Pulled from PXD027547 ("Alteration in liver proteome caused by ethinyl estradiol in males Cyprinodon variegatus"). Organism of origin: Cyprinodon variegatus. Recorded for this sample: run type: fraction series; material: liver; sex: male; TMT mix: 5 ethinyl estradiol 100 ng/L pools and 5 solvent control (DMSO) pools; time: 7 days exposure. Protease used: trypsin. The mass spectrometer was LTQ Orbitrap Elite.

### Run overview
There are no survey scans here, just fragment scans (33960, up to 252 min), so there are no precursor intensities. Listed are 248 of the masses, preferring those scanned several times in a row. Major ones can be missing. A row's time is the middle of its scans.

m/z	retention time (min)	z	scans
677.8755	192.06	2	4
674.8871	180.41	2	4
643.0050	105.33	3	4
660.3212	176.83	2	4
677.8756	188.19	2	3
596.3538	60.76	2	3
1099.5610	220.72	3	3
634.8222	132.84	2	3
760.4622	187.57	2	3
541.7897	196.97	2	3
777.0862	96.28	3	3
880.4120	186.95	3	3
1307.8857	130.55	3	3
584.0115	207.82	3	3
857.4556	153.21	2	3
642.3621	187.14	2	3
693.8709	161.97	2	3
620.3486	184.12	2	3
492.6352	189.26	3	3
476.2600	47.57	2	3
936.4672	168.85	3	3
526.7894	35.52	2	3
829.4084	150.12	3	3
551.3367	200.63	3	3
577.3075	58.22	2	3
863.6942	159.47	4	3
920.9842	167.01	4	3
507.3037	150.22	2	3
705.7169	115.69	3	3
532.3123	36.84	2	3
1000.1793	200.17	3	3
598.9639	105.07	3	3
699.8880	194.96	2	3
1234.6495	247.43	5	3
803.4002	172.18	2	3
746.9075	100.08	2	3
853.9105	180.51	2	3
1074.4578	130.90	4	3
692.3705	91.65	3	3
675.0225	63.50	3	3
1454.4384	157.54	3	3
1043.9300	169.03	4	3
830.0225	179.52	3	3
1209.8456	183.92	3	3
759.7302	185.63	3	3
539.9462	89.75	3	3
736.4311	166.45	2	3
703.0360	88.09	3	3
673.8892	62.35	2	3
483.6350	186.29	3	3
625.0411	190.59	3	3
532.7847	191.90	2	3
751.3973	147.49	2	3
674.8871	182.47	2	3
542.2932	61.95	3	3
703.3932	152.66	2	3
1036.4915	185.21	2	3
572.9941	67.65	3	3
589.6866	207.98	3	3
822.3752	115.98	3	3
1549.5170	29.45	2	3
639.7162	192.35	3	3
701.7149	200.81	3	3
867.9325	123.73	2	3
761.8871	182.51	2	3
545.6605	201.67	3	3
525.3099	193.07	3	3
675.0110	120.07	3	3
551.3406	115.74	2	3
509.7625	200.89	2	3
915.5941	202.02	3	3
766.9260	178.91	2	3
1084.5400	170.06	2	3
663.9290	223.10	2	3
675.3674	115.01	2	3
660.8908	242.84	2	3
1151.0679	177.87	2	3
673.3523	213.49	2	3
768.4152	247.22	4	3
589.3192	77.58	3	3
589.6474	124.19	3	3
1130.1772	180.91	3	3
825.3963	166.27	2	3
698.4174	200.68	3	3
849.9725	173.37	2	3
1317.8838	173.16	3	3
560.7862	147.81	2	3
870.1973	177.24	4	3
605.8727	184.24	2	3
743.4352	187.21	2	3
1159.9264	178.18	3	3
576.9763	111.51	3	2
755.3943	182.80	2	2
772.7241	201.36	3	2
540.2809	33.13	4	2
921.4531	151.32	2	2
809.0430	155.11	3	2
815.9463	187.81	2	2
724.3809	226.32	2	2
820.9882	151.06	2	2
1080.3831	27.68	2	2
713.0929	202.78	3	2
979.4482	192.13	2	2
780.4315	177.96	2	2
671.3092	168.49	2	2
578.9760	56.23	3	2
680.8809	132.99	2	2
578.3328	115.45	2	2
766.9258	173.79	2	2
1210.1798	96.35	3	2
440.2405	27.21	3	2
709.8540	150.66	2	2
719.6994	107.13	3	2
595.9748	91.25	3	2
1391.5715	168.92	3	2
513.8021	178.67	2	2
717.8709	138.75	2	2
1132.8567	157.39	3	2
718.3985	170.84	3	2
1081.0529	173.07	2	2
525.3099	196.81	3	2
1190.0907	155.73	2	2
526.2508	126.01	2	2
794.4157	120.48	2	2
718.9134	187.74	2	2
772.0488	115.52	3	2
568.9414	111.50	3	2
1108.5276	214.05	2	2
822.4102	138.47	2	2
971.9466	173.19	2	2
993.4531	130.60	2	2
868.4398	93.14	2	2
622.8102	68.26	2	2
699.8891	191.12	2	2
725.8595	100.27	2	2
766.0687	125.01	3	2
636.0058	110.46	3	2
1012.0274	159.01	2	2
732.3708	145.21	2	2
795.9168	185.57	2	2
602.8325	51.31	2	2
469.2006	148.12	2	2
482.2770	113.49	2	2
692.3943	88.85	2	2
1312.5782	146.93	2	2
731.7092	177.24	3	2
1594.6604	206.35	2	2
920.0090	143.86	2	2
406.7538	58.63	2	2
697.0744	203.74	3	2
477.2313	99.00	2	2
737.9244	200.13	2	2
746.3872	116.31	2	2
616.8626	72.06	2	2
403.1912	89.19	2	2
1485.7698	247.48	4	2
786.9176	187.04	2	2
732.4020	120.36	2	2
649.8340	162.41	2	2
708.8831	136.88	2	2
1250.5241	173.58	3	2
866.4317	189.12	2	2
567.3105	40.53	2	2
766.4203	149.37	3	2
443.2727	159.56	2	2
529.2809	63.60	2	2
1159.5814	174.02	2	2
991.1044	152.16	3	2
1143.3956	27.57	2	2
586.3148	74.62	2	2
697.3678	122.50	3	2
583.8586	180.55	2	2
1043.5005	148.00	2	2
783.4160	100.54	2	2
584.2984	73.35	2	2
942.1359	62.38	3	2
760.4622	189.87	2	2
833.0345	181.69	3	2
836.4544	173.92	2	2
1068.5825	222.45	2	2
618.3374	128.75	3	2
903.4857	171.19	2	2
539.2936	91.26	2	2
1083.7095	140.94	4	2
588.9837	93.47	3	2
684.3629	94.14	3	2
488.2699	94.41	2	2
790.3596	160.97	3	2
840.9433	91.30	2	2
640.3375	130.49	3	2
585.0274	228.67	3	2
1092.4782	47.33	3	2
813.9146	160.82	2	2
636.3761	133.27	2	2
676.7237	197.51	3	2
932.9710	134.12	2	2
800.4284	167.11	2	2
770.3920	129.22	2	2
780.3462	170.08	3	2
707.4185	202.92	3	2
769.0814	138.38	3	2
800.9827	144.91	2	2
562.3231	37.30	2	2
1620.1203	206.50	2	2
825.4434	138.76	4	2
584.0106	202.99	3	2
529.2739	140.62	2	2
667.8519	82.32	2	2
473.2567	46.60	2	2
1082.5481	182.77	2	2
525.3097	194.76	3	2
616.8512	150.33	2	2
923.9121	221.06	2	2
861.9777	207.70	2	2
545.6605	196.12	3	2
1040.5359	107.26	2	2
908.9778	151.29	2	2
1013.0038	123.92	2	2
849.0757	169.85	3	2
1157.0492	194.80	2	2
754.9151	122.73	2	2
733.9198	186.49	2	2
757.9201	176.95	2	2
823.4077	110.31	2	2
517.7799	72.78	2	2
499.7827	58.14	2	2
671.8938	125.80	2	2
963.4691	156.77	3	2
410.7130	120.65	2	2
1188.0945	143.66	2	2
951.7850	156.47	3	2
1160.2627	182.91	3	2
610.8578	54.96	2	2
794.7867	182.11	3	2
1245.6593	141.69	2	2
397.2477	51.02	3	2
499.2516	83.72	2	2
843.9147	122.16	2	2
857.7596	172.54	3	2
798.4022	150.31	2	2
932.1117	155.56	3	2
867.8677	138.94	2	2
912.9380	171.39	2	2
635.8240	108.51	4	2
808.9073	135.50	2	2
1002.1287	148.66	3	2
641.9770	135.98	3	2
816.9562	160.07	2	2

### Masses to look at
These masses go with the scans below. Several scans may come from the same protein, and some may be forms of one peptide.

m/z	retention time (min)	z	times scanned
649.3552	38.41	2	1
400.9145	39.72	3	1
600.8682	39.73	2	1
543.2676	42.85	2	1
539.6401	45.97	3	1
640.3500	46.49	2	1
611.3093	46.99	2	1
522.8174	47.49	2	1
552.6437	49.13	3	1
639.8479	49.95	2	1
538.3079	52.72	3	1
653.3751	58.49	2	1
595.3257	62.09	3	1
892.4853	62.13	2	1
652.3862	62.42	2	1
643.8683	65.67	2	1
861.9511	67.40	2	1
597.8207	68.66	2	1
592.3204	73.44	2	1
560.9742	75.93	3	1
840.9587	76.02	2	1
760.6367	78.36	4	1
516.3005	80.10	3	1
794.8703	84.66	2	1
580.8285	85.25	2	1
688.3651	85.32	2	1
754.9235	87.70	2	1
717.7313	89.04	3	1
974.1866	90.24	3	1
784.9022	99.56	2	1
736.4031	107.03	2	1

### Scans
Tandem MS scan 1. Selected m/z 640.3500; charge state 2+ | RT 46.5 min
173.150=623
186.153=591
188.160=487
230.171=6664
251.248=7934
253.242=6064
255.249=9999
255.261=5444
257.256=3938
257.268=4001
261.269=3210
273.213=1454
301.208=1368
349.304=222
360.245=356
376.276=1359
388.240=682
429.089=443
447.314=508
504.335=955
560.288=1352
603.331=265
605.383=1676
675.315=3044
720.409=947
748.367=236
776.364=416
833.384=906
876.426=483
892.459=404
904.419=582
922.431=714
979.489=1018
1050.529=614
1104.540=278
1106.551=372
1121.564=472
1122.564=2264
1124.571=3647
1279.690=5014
Peak annotations:
230.171 whole tag
273.213 a1
301.208 b1
360.245 a2
376.276 y1
388.240 b2
447.314 y2
504.335 y3
560.288 b4
605.383 y4
675.315 b5
720.409 y5
748.367 a6
776.364 b6
833.384 b7
876.426 a8
892.459 y7
904.419 b8
979.489 y8
1279.690 prec
Top hit: [TMT6plex]-ASGDDTGAK[TMT6plex] (0.99)

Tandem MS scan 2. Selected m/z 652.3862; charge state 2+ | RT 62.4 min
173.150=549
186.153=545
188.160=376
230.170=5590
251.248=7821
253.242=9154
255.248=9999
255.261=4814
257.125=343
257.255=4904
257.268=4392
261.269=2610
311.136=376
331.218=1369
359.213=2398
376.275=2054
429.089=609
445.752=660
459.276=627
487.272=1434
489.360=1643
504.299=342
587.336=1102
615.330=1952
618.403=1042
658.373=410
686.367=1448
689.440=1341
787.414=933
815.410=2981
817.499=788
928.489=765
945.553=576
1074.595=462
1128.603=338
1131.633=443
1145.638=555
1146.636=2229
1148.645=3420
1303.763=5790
Peak annotations:
230.170 whole tag
331.218 a1
359.213 b1
376.275 y1
459.276 a2
487.272 b2
489.360 y2
587.336 a3
615.330 b3
618.403 y3
658.373 a4
686.367 b4
689.440 y4
787.414 a5
815.410 b5
817.499 y5
928.489 b6
945.553 y6
1303.763 prec
Top hit: [TMT6plex]-EQQAEIK[TMT6plex] (0.90)

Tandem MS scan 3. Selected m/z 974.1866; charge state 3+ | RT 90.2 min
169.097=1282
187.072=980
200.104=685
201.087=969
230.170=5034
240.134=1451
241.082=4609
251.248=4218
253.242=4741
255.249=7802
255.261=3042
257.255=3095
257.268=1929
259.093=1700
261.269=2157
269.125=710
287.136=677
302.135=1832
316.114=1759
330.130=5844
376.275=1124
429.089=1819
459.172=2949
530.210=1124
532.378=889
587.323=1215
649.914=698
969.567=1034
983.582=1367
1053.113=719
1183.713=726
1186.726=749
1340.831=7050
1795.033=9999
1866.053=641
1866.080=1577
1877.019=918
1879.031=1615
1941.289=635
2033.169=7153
Peak annotations:
169.097 int AP
187.072 int DA
200.104 int AQ
201.087 int AE
230.170 whole tag
240.134 int AAP
241.082 b2-H2O
259.093 b2
269.125 int AQS-H2O
287.136 int AQS
302.135 a3
316.114 int DAE
330.130 b3
376.275 y1
459.172 b4
530.210 b5
532.378 y2
983.582 y6
1053.113 y15++
1340.831 y7
1795.033 y11
1866.080 y12
Top hit: [Acetyl]-TDAEAQSAAPAAPLEDK[TMT6plex]PQPERK[TMT6plex] (0.99)

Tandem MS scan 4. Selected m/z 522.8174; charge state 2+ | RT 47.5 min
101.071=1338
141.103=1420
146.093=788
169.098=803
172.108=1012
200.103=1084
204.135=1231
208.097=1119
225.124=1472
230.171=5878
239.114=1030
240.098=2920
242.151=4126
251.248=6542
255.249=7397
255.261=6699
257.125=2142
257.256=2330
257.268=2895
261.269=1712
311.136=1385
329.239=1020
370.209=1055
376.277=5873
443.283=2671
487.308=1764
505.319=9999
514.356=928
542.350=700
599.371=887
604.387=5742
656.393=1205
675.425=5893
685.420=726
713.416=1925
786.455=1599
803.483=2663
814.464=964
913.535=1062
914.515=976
Peak annotations:
101.071 imm Q
172.108 int QA-CO
200.103 int QA
225.124 b2-NH3
230.171 whole tag
242.151 b2
257.125 int QQ
370.209 b3
376.277 y1
487.308 y2-H2O
505.319 y2
604.387 y3
675.425 y4
786.455 y5-NH3
803.483 y5
913.535 y6-H2O
914.515 y6-NH3
Top hit: IQQAVEK[TMT6plex] (0.99)

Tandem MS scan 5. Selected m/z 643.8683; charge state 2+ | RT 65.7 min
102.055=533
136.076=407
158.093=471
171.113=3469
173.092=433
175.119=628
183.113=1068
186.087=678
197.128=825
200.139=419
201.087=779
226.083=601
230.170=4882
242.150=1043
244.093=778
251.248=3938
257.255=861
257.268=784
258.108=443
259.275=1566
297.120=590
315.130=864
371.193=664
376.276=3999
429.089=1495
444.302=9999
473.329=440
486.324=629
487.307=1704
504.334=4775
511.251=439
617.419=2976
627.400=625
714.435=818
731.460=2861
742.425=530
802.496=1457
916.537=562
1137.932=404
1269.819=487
Peak annotations:
102.055 imm E
171.113 b2
230.170 whole tag
242.150 b3
258.108 int GAE
297.120 int AEN-H2O
315.130 int AEN
371.193 b4
376.276 y1
486.324 y2-H2O
487.307 y2-NH3
504.334 y2
617.419 y3
714.435 y4-NH3
731.460 y4
802.496 y5
916.537 y6
Top hit: IGAENANLQK[TMT6plex] (0.99)

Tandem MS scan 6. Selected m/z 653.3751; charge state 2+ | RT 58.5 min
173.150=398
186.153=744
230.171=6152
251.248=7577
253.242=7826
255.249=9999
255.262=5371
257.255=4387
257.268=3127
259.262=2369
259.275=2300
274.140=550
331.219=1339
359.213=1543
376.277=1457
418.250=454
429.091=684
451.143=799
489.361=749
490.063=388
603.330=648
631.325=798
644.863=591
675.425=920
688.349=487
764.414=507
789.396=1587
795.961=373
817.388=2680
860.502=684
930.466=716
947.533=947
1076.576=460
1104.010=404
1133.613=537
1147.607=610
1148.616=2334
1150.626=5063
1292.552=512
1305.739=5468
Peak annotations:
230.171 whole tag
331.219 a1
359.213 b1
376.277 y1
418.250 a2
489.361 y2
603.330 a4
631.325 b4
644.863 prec-NH3++
675.425 y4
688.349 b5
789.396 a6
817.388 b6
860.502 y6
930.466 b7
947.533 y7
1305.739 prec
Top hit: [TMT6plex]-ESGQGEIK[TMT6plex] (0.99)

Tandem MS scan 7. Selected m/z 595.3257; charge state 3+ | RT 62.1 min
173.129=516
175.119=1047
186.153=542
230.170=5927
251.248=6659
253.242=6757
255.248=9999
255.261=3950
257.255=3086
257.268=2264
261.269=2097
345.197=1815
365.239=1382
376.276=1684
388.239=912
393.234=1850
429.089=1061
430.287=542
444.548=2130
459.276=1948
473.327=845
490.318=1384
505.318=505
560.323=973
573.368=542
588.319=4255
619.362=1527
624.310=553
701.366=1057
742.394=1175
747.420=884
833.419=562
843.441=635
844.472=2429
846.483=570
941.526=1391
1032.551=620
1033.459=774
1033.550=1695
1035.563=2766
Peak annotations:
230.170 whole tag
376.276 y1
388.239 b2
459.276 b3
505.318 y2
560.323 a4
588.319 b4
619.362 y3
742.394 b6
747.420 y4
843.441 b7
844.472 y5
941.526 y6
Top hit: [TMT6plex]-SAAEPGTPPQNEK[TMT6plex] (0.99)

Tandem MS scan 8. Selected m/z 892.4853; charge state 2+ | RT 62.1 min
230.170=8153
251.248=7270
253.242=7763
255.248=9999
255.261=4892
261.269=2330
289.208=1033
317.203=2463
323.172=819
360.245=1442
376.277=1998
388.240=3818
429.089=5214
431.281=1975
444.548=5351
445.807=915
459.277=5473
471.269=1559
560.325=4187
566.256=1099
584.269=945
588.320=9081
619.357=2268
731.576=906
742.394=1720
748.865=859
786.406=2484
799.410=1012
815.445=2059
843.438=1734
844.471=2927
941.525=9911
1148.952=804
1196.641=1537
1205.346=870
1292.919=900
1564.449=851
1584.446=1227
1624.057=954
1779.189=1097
The same neutral mass as scan 7, in a different charge state and at about the same time. Recurring here: scan 7's b3, b4, b6, b7, y1, y3, y5 and y6.
Peak annotations:
230.170 whole tag
289.208 a1
317.203 b1
323.172 int PPQ
360.245 a2
376.277 y1
388.240 b2
431.281 a3
459.277 b3
471.269 y6++
560.325 a4
566.256 int PPQNE
588.320 b4
619.357 y3
742.394 b6
815.445 a7
843.438 b7
844.471 y5
941.525 y6
1196.641 y9
Top hit: [TMT6plex]-SAAEPGTPPQNEK[TMT6plex] (0.99)

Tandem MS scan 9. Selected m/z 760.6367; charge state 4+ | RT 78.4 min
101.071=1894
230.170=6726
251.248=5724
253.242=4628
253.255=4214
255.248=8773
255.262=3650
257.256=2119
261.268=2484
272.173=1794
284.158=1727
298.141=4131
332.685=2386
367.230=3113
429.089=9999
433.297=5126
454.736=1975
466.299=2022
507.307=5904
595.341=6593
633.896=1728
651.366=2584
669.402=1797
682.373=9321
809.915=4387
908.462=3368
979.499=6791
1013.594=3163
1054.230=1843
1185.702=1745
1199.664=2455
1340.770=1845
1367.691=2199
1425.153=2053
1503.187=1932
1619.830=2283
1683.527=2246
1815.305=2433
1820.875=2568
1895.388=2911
Peak annotations:
101.071 imm Q
230.170 whole tag
272.173 y2
298.141 int PEA
332.685 b4-H2O++
367.230 b1
454.736 b6++
466.299 b2
507.307 y7++
595.341 b3
682.373 b4
908.462 b6
979.499 b7
1013.594 y7
1199.664 y9
Top hit: [TMT6plex]-HVESPEAVQTN[Deamidated]GEMTADAQGQK[TMT6plex]PR (0.85)

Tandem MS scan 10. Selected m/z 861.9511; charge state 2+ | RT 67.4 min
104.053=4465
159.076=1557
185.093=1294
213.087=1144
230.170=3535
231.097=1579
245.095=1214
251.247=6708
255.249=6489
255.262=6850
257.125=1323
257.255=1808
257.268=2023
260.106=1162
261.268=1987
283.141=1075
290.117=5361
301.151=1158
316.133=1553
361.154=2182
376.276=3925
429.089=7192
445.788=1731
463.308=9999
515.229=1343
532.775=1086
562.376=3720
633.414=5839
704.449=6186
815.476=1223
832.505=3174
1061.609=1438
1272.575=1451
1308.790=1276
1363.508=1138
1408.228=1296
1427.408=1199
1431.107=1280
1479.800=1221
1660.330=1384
Peak annotations:
104.053 imm M
159.076 b2
213.087 int TE-H2O
230.170 whole tag
231.097 int TE
257.125 int QQ
260.106 int GMA
290.117 b3
361.154 b4
376.276 y1
463.308 y2
515.229 b6-H2O
562.376 y3
633.414 y4
704.449 y5
815.476 y6-NH3
832.505 y6
1061.609 y8
Top hit: TGMAATETQQAAVSK[TMT6plex] (0.99)

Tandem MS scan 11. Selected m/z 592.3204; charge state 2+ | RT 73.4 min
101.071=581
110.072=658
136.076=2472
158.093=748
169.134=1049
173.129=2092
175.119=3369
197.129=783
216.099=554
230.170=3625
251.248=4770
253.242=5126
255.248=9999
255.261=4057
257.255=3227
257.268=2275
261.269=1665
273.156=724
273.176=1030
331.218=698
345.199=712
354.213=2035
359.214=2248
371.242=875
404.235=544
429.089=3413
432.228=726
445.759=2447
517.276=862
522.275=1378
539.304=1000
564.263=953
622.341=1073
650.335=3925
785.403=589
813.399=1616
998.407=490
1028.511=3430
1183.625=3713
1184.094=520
Peak annotations:
101.071 imm Q
136.076 imm Y
158.093 y1-NH3
175.119 y1
230.170 whole tag
331.218 a1
354.213 y3-NH3
359.214 b1
371.242 y3
517.276 y4-NH3
522.275 b2
622.341 a3
650.335 b3
785.403 a4
813.399 b4
1183.625 prec
Top hit: [TMT6plex]-EYQYPVR (0.50)

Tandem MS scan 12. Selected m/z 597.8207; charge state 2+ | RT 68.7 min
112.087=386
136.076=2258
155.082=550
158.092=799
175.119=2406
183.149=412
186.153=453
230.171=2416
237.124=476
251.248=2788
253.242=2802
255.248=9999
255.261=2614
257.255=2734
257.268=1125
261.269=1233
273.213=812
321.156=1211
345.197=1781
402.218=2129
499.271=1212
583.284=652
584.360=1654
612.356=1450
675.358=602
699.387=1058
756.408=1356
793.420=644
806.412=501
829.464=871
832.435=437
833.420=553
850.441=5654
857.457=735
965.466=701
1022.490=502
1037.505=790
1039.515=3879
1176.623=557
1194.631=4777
Peak annotations:
112.087 imm R-NH3
136.076 imm Y
158.092 y1-NH3
175.119 y1
230.171 whole tag
321.156 y2-NH3
345.197 b1
402.218 b2
499.271 b3
583.284 y5
584.360 a4
612.356 b4
699.387 b5
756.408 b6
793.420 y7
829.464 a7
832.435 y8-H2O
833.420 y8-NH3
850.441 y8
857.457 b7
1194.631 prec
Top hit: [TMT6plex]-DGPISGTYR (0.99)

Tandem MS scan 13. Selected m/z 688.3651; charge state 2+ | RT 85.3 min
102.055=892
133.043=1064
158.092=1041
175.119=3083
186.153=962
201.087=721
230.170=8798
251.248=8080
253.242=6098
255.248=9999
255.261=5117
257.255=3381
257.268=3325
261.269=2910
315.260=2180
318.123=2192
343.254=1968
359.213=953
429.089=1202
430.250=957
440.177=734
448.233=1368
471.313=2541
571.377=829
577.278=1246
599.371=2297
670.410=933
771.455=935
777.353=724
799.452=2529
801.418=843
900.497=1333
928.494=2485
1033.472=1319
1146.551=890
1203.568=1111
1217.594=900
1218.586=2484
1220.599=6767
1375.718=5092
Peak annotations:
102.055 imm E
133.043 imm C(cam)
158.092 y1-NH3
175.119 y1
230.170 whole tag
315.260 a1
318.123 y2-NH3
343.254 b1
448.233 y3
471.313 b2
571.377 a3
577.278 y4
599.371 b3
670.410 b4
771.455 a5
777.353 y6
799.452 b5
900.497 a6
928.494 b6
1033.472 y8
1375.718 prec
Top hit: [TMT6plex]-LQQAEELC[Carbamidomethyl]R (0.99)

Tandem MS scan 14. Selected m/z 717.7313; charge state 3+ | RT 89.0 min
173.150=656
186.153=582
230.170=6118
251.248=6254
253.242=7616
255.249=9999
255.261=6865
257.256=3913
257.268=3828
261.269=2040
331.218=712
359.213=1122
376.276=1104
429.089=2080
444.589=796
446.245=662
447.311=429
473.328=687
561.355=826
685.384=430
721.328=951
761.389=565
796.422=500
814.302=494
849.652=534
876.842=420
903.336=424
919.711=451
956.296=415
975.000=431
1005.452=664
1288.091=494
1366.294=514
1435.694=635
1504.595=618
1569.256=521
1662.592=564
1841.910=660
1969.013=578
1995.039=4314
Peak annotations:
230.170 whole tag
331.218 a1
359.213 b1
376.276 y1
446.245 b2
447.311 y2
561.355 y3
761.389 b5
1005.452 b7
Top hit: [TMT6plex]-ESLSDEDK[TMT6plex]LDNAK[TMT6plex] (0.90)

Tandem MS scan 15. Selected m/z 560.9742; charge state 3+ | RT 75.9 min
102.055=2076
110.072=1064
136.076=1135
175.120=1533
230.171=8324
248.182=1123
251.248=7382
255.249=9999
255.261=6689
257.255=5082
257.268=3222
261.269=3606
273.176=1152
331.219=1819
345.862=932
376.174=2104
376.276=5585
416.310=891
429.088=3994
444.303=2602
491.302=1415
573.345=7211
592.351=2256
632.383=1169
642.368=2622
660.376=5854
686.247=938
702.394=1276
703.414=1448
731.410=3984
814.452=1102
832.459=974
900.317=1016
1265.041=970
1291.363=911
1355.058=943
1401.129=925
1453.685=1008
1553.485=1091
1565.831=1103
Peak annotations:
102.055 imm E
230.171 whole tag
331.219 b1
376.276 y1
416.310 a2
444.303 b2
491.302 y2
573.345 b3
592.351 y3
632.383 a4
642.368 b4-H2O
660.376 b4
702.394 y4-H2O
703.414 a5
731.410 b5
814.452 b6-H2O
832.459 b6
Top hit: [TMT6plex]-TIESATEQTDK[TMT6plex] (0.99)

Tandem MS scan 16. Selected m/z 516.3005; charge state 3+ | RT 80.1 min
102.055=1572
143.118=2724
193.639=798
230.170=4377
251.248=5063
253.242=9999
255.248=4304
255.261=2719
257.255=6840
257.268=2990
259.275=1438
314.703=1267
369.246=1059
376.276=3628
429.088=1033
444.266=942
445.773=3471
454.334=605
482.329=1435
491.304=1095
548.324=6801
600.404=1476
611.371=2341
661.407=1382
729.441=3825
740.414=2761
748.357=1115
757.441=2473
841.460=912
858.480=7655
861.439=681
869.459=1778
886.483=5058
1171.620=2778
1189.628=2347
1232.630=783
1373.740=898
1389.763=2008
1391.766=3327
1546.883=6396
Peak annotations:
102.055 imm E
193.639 b1++
230.170 whole tag
314.703 b3++
376.276 y1
482.329 b2-NH3
491.304 y2
548.324 y3
600.404 a3
611.371 b3-NH3
661.407 y4
740.414 b4-NH3
757.441 b4
869.459 b5-NH3
886.483 b5
1171.620 b8
1546.883 prec
Top hit: [TMT6plex]-RIEEELGDK[TMT6plex] (0.99)

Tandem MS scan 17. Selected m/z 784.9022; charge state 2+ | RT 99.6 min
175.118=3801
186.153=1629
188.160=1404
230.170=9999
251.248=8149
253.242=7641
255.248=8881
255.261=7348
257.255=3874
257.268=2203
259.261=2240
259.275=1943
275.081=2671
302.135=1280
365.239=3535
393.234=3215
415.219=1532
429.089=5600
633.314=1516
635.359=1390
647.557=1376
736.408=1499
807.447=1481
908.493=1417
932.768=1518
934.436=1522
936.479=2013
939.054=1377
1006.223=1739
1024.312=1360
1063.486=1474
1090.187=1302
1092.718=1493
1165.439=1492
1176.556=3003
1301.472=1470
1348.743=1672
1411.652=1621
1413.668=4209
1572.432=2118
Peak annotations:
175.118 y1
230.170 whole tag
275.081 int C[Carbamidomethyl]GG
302.135 int ETA
365.239 a1
393.234 b1
415.219 int IETA
633.314 y6
635.359 b3
736.408 b4
807.447 b5
908.493 a6
934.436 y9
936.479 b6
1063.486 y10
1176.556 y11
Top hit: [TMT6plex]-YIETAELC[Carbamidomethyl]GGAR (0.99)

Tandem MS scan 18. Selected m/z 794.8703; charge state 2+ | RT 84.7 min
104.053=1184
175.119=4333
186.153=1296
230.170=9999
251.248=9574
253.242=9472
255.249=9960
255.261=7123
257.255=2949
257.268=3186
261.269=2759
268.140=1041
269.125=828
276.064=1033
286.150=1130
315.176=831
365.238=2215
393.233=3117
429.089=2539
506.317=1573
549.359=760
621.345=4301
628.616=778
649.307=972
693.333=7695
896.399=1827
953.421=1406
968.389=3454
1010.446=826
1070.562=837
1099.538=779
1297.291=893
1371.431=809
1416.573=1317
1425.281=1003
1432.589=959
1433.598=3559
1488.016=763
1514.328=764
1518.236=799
Peak annotations:
104.053 imm M
175.119 y1
230.170 whole tag
286.150 y2-NH3
365.238 a1
393.233 b1
506.317 b2
621.345 b3
693.333 y6
896.399 b5
953.421 b6
968.389 y8
Top hit: [TMT6plex]-YLDC[Carbamidomethyl]DGTTMQR (0.99)

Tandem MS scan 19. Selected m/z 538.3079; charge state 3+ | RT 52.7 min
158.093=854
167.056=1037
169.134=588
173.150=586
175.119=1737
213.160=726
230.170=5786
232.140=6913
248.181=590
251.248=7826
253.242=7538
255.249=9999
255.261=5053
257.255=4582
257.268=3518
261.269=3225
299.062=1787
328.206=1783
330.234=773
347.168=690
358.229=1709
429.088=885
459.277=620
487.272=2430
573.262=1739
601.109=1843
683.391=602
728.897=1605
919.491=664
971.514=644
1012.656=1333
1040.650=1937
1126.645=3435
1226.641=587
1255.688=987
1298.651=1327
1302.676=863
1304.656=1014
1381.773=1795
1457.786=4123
Peak annotations:
158.093 y1-NH3
175.119 y1
230.170 whole tag
232.140 y2
330.234 a1
347.168 y3
358.229 b1
459.277 a2
487.272 b2
573.262 y5
683.391 b4
1012.656 a5
1040.650 b5
1126.645 y8
1255.688 y9
1381.773 b8
Top hit: [TMT6plex]-QEPVK[TMT6plex]PEDGR (0.99)

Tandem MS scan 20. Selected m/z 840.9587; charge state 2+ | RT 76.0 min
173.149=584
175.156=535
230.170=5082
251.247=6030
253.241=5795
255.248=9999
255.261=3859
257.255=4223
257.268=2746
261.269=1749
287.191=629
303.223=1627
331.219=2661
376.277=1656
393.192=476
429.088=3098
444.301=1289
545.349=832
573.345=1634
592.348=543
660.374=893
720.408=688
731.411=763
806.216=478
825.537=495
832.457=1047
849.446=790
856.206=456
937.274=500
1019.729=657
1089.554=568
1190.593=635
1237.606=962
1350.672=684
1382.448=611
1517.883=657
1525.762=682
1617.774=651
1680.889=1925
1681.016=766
Same neutral mass as scan 15, in a different charge state and at about the same time. Recurring here: scan 15's b1, b2, b3, b4, b5, b6, y1 and y3.
Peak annotations:
230.170 whole tag
303.223 a1
331.219 b1
376.277 y1
444.301 b2
545.349 a3
573.345 b3
592.348 y3
660.374 b4
720.408 y4
731.411 b5
832.457 b6
849.446 y5
1089.554 b8
1190.593 b9
1237.606 y9
1350.672 y10
1680.889 prec
Top hit: [TMT6plex]-TIESATEQTDK[TMT6plex] (0.99)

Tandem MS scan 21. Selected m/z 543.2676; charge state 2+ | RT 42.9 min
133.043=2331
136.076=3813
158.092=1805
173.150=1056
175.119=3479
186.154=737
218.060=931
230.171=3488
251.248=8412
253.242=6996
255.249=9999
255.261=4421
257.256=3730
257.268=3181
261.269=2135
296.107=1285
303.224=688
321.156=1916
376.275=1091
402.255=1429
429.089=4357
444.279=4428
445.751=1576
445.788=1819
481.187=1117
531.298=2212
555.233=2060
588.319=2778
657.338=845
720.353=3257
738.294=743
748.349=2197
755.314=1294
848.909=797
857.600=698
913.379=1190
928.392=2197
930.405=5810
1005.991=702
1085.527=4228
Peak annotations:
133.043 imm C(cam)
136.076 imm Y
158.092 y1-NH3
175.119 y1
230.171 whole tag
303.224 a1
321.156 y2-NH3
402.255 b2
481.187 y3-NH3
531.298 b3
555.233 y4
588.319 b4
720.353 a5
738.294 y6-NH3
748.349 b5
755.314 y6
1085.527 prec
Top hit: [TMT6plex]-TAEGC[Carbamidomethyl]YR (0.99)

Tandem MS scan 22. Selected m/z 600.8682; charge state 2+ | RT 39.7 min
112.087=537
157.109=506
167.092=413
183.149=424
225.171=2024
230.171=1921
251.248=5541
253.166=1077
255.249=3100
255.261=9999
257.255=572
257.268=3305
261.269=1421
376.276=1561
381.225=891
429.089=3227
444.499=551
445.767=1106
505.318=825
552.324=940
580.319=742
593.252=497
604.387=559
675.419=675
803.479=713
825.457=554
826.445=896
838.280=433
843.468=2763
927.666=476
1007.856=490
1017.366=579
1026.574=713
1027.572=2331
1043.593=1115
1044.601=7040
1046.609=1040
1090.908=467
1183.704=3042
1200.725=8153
Relative to scan 4, the neutral mass is about 156.10 Da heavier. Recurring here: that scan's y1, y2, y3, y4 and y5.
Peak annotations:
112.087 imm R-NH3
230.171 whole tag
253.166 b2-NH3
376.276 y1
381.225 b3-NH3
505.318 y2
580.319 b5-NH3
604.387 y3
675.419 y4
803.479 y5
825.457 b7
1200.725 prec
Top hit: RIQQAVEK[TMT6plex] (0.90)

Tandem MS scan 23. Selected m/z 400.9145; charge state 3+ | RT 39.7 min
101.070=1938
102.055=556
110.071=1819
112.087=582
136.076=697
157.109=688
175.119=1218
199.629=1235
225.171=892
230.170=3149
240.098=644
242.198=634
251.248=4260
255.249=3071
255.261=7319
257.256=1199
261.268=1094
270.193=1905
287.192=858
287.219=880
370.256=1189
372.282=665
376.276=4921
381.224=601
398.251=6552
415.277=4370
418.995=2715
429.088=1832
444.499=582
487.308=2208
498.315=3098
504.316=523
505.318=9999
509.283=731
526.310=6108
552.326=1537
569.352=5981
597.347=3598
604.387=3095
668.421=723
The same neutral mass as scan 22, in a different charge state and at about the same time. The peaks in common include scan 22's y1, y2 and y3.
Peak annotations:
101.070 imm Q
102.055 imm E
112.087 imm R-NH3
199.629 b3++
230.170 whole tag
242.198 a2
270.193 b2
370.256 a3
376.276 y1
381.224 b3-NH3
398.251 b3
487.308 y2-H2O
498.315 a4
505.318 y2
509.283 b4-NH3
526.310 b4
569.352 a5
597.347 b5
604.387 y3
Top hit: RIQQAVEK[TMT6plex] (0.99)

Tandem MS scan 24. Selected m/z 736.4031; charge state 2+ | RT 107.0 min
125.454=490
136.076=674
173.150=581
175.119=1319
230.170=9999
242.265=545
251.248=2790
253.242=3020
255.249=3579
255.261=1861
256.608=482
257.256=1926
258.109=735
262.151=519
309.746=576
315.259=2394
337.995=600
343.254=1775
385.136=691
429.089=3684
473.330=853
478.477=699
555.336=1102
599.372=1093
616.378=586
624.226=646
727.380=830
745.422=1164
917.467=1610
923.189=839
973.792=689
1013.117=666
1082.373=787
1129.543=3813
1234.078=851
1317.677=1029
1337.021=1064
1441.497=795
Peak annotations:
175.119 y1
230.170 whole tag
262.151 y2
315.259 a1
343.254 b1
385.136 int PDGD
555.336 b3
616.378 y5
727.380 b5
745.422 y6
917.467 y8
1129.543 y10
Top hit: [TMT6plex]-IPDGDEQILSR (0.99)

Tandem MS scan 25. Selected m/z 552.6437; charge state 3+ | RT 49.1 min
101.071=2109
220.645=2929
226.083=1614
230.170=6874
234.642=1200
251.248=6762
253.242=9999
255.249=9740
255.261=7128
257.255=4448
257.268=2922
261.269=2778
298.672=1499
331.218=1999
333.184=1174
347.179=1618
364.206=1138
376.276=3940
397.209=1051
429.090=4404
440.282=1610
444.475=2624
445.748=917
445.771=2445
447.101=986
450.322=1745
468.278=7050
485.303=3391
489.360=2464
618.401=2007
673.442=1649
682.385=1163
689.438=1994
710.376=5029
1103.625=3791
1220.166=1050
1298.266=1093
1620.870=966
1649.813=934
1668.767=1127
Peak annotations:
101.071 imm Q
230.170 whole tag
234.642 b2++
298.672 b3++
331.218 b1
347.179 b4-NH3++
376.276 y1
440.282 a2
468.278 b2
489.360 y2
618.401 y3
682.385 a4
689.438 y4
710.376 b4
Top hit: [TMT6plex]-THQNQEAELK[TMT6plex] (0.99)

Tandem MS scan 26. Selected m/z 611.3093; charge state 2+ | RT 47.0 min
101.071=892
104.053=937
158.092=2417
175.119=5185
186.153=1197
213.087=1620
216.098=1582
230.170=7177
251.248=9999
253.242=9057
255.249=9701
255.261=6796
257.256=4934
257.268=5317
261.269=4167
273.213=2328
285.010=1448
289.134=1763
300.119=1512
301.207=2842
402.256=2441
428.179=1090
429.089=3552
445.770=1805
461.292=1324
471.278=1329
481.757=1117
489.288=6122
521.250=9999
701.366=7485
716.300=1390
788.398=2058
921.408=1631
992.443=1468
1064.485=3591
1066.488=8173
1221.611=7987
Peak annotations:
101.071 imm Q
104.053 imm M
158.092 y1-NH3
175.119 y1
230.170 whole tag
273.213 a1
289.134 y2-NH3
300.119 int SPD
301.207 b1
402.256 b2
428.179 int PDSQ
461.292 a3
471.278 b3-H2O
489.288 b3
521.250 y4
701.366 b5
716.300 y6-NH3
788.398 b6
921.408 y8
1221.611 prec
Top hit: [TMT6plex]-ATSPDSQMR (0.90)

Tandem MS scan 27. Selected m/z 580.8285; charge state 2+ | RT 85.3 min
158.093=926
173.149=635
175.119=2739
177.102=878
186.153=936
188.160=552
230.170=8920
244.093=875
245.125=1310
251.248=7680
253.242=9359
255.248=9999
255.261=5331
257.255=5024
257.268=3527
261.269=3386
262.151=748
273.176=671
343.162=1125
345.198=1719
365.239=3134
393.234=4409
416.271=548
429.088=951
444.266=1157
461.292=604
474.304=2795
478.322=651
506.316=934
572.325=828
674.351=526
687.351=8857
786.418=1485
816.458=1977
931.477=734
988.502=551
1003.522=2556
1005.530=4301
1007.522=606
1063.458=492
Peak annotations:
158.093 y1-NH3
175.119 y1
230.170 whole tag
245.125 y2-NH3
262.151 y2
343.162 int VQD
345.198 b1
416.271 a2
444.266 b2
474.304 y4
572.325 b3
687.351 b4
786.418 b5
816.458 y7
Top hit: [TMT6plex]-DVQDVISR (0.99)

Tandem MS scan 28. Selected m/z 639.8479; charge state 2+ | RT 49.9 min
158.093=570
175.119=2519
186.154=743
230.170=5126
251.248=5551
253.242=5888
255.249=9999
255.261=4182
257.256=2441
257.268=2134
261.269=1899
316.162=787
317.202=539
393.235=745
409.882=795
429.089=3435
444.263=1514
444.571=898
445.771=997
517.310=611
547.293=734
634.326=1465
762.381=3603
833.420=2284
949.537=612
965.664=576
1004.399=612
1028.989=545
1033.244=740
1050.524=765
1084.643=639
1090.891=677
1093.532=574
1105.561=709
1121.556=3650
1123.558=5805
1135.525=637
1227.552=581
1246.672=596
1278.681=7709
Peak annotations:
158.093 y1-NH3
175.119 y1
230.170 whole tag
316.162 y3-NH3
317.202 b1
517.310 y5
547.293 b3
634.326 b4
762.381 b5
833.420 b6
1278.681 prec
Top hit: [TMT6plex]-SETSQAISAR (0.90)

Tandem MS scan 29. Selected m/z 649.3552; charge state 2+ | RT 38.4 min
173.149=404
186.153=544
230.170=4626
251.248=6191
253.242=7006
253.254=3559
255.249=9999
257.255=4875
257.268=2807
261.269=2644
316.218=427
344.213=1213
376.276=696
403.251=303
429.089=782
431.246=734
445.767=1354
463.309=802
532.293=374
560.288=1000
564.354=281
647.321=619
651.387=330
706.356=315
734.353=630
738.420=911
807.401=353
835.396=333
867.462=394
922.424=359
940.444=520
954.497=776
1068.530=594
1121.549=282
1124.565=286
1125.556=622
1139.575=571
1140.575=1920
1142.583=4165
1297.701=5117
Peak annotations:
230.170 whole tag
316.218 a1
344.213 b1
376.276 y1
403.251 a2
431.246 b2
463.309 y2
532.293 a3
560.288 b3
564.354 y3
647.321 b4
651.387 y4
706.356 a5
734.353 b5
738.420 y5
807.401 a6
835.396 b6
867.462 y6
922.424 b7
954.497 y7
1297.701 prec
Top hit: [TMT6plex]-NSESSTSK[TMT6plex] (0.90)

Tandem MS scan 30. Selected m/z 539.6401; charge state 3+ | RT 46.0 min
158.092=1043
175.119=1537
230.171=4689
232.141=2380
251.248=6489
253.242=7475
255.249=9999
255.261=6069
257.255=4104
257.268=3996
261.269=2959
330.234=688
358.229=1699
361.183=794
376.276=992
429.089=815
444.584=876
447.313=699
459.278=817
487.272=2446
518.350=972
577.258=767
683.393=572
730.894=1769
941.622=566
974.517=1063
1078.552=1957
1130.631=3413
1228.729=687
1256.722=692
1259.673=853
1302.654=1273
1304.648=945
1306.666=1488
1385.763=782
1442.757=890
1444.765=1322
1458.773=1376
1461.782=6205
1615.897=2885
Peak annotations:
158.092 y1-NH3
175.119 y1
230.171 whole tag
232.141 y2
330.234 a1
358.229 b1
361.183 y3
459.278 a2
487.272 b2
577.258 y5
683.393 b4
1130.631 y8
1228.729 a7
1256.722 b7
1259.673 y9
1385.763 b8
Top hit: [TMT6plex]-QEPVK[TMT6plex]SEEGR (0.99)

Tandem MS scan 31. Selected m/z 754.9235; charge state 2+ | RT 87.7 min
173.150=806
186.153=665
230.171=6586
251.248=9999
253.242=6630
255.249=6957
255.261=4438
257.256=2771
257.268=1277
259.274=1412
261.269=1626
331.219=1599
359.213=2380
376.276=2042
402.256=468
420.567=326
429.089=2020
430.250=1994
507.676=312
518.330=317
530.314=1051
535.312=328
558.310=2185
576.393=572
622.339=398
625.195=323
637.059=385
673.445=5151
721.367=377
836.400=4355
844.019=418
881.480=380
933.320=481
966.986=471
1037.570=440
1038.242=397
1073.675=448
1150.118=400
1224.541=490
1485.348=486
Peak annotations:
230.171 whole tag
331.219 a1
359.213 b1
376.276 y1
402.256 a2
430.250 b2
530.314 a3
558.310 b3
576.393 y3
673.445 y4
721.367 b4
836.400 b5
Top hit: [TMT6plex]-EAQYDPSLK[TMT6plex] (0.95)

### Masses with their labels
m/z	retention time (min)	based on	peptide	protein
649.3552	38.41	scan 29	[TMT6plex]-NSESSTSK[TMT6plex]	Y-box binding protein 2 (A0A3Q2DPP5)
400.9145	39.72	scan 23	RIQQAVEK[TMT6plex]	Beta-enolase (A0A3Q2D3J9)
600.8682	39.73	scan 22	RIQQAVEK[TMT6plex]	Beta-enolase (A0A3Q2D3J9)
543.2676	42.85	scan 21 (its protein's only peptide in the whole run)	[TMT6plex]-TAEGC[Carbamidomethyl]YR	Non-lysosomal glucosylceramidase (A0A3Q2E8G8) (rests on one peptide)
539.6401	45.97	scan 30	[TMT6plex]-QEPVK[TMT6plex]SEEGR	a variant or close relative of Ras homolog gene family, member Ab (A0A3Q2DXK1)
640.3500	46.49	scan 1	[TMT6plex]-ASGDDTGAK[TMT6plex]	RPS3A
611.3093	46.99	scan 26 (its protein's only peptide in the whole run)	[TMT6plex]-ATSPDSQMR	Uncharacterized protein (A0A3Q2G6Z1) (rests on one peptide)
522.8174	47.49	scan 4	IQQAVEK[TMT6plex]	Beta-enolase (A0A3Q2D3J9)
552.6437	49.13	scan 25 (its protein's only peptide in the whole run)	[TMT6plex]-THQNQEAELK[TMT6plex]	Cingulin (A0A3Q2EKF1) (rests on one peptide)
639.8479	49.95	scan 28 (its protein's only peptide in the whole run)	[TMT6plex]-SETSQAISAR	WD repeat-containing protein 11 (A0A3Q2EAX0) (rests on one peptide)
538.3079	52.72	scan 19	[TMT6plex]-QEPVK[TMT6plex]PEDGR	Ras homolog gene family, member Ab (A0A3Q2DXK1)
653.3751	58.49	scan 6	[TMT6plex]-ESGQGEIK[TMT6plex]	Signal recognition particle subunit SRP72 (A0A3Q2G8N8)
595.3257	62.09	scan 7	[TMT6plex]-SAAEPGTPPQNEK[TMT6plex]	Y-box binding protein 2 (A0A3Q2DPP5)
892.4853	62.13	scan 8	[TMT6plex]-SAAEPGTPPQNEK[TMT6plex]	Y-box binding protein 2 (A0A3Q2DPP5)
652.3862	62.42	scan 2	[TMT6plex]-EQQAEIK[TMT6plex]	Y-box binding protein 2 (A0A3Q2DPP5)
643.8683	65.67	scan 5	IGAENANLQK[TMT6plex]	Carbonic anhydrase (A0A3Q2G2H2)
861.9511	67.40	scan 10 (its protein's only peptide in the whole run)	TGMAATETQQAAVSK[TMT6plex]	Allantoate amidinohydrolase (A0A3Q2G6C7) (rests on one peptide)
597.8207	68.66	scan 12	[TMT6plex]-DGPISGTYR	Carbonic anhydrase (A0A3Q2G2H2)
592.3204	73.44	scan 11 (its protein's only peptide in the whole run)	[TMT6plex]-EYQYPVR (uncertain)	Hepatic triacylglycerol lipase (A0A3Q2CH87), if the peptide is right (rests on one peptide)
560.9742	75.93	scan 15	[TMT6plex]-TIESATEQTDK[TMT6plex]	Signal recognition particle subunit SRP72 (A0A3Q2G8N8)
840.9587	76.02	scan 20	[TMT6plex]-TIESATEQTDK[TMT6plex]	Signal recognition particle subunit SRP72 (A0A3Q2G8N8)
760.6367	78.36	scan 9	[TMT6plex]-HVESPEAVQTN[Deamidated]GEMTADAQGQK[TMT6plex]PR	Y-box binding protein 2 (A0A3Q2DPP5)
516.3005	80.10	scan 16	[TMT6plex]-RIEEELGDK[TMT6plex]	Beta-enolase (A0A3Q2D3J9)
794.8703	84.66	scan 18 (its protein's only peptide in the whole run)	[TMT6plex]-YLDC[Carbamidomethyl]DGTTMQR	Prothrombin (A0A3Q2CDX6) (rests on one peptide)
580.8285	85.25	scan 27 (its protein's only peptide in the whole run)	[TMT6plex]-DVQDVISR	BCL2-associated athanogene 6 (A0A3Q2CXS7) (rests on one peptide)
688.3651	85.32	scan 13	[TMT6plex]-LQQAEELC[Carbamidomethyl]R	Signal recognition particle subunit SRP72 (A0A3Q2G8N8)
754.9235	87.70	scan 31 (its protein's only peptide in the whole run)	[TMT6plex]-EAQYDPSLK[TMT6plex]	Carbonic anhydrase (A0A3Q2EHU9) (rests on one peptide)
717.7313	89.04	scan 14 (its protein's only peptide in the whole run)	[TMT6plex]-ESLSDEDK[TMT6plex]LDNAK[TMT6plex]	Plastin-3 (A0A3Q2DEP1) (rests on one peptide)
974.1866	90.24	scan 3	[Acetyl]-TDAEAQSAAPAAPLEDK[TMT6plex]PQPERK[TMT6plex]	Y-box binding protein 2 (A0A3Q2DPP5)
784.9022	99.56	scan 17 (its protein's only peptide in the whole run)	[TMT6plex]-YIETAELC[Carbamidomethyl]GGAR	Dynamin-1-like protein (A0A3Q2DFN6) (rests on one peptide)
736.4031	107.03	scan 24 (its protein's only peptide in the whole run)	[TMT6plex]-IPDGDEQILSR	Afadin (A0A3Q2D5P4) (rests on one peptide)

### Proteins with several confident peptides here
- Scans 2, 3, 7, 8, 9 and 29: 5 peptides of Y-box binding protein 2 (A0A3Q2DPP5). These scans cover residues 2-24, 223-253, 263-270 and 276-288 of its 331 residues.
- Scans 4, 16, 22 and 23: 3 peptides of Beta-enolase (A0A3Q2D3J9). These scans cover residues 427-434 and 512-520 of its 534 residues.
- Scans 5 and 12: 2 peptides of Carbonic anhydrase (A0A3Q2G2H2). These scans cover residues 81-89 and 149-158 of its 260 residues.
- Scans 6, 13, 15 and 20: 3 peptides of Signal recognition particle subunit SRP72 (A0A3Q2G8N8). These scans cover residues 96-106, 195-203 and 541-548 of its 609 residues.
- Scans 19 and 30: 2 peptides of Ras homolog gene family, member Ab (A0A3Q2DXK1) or of its close relatives.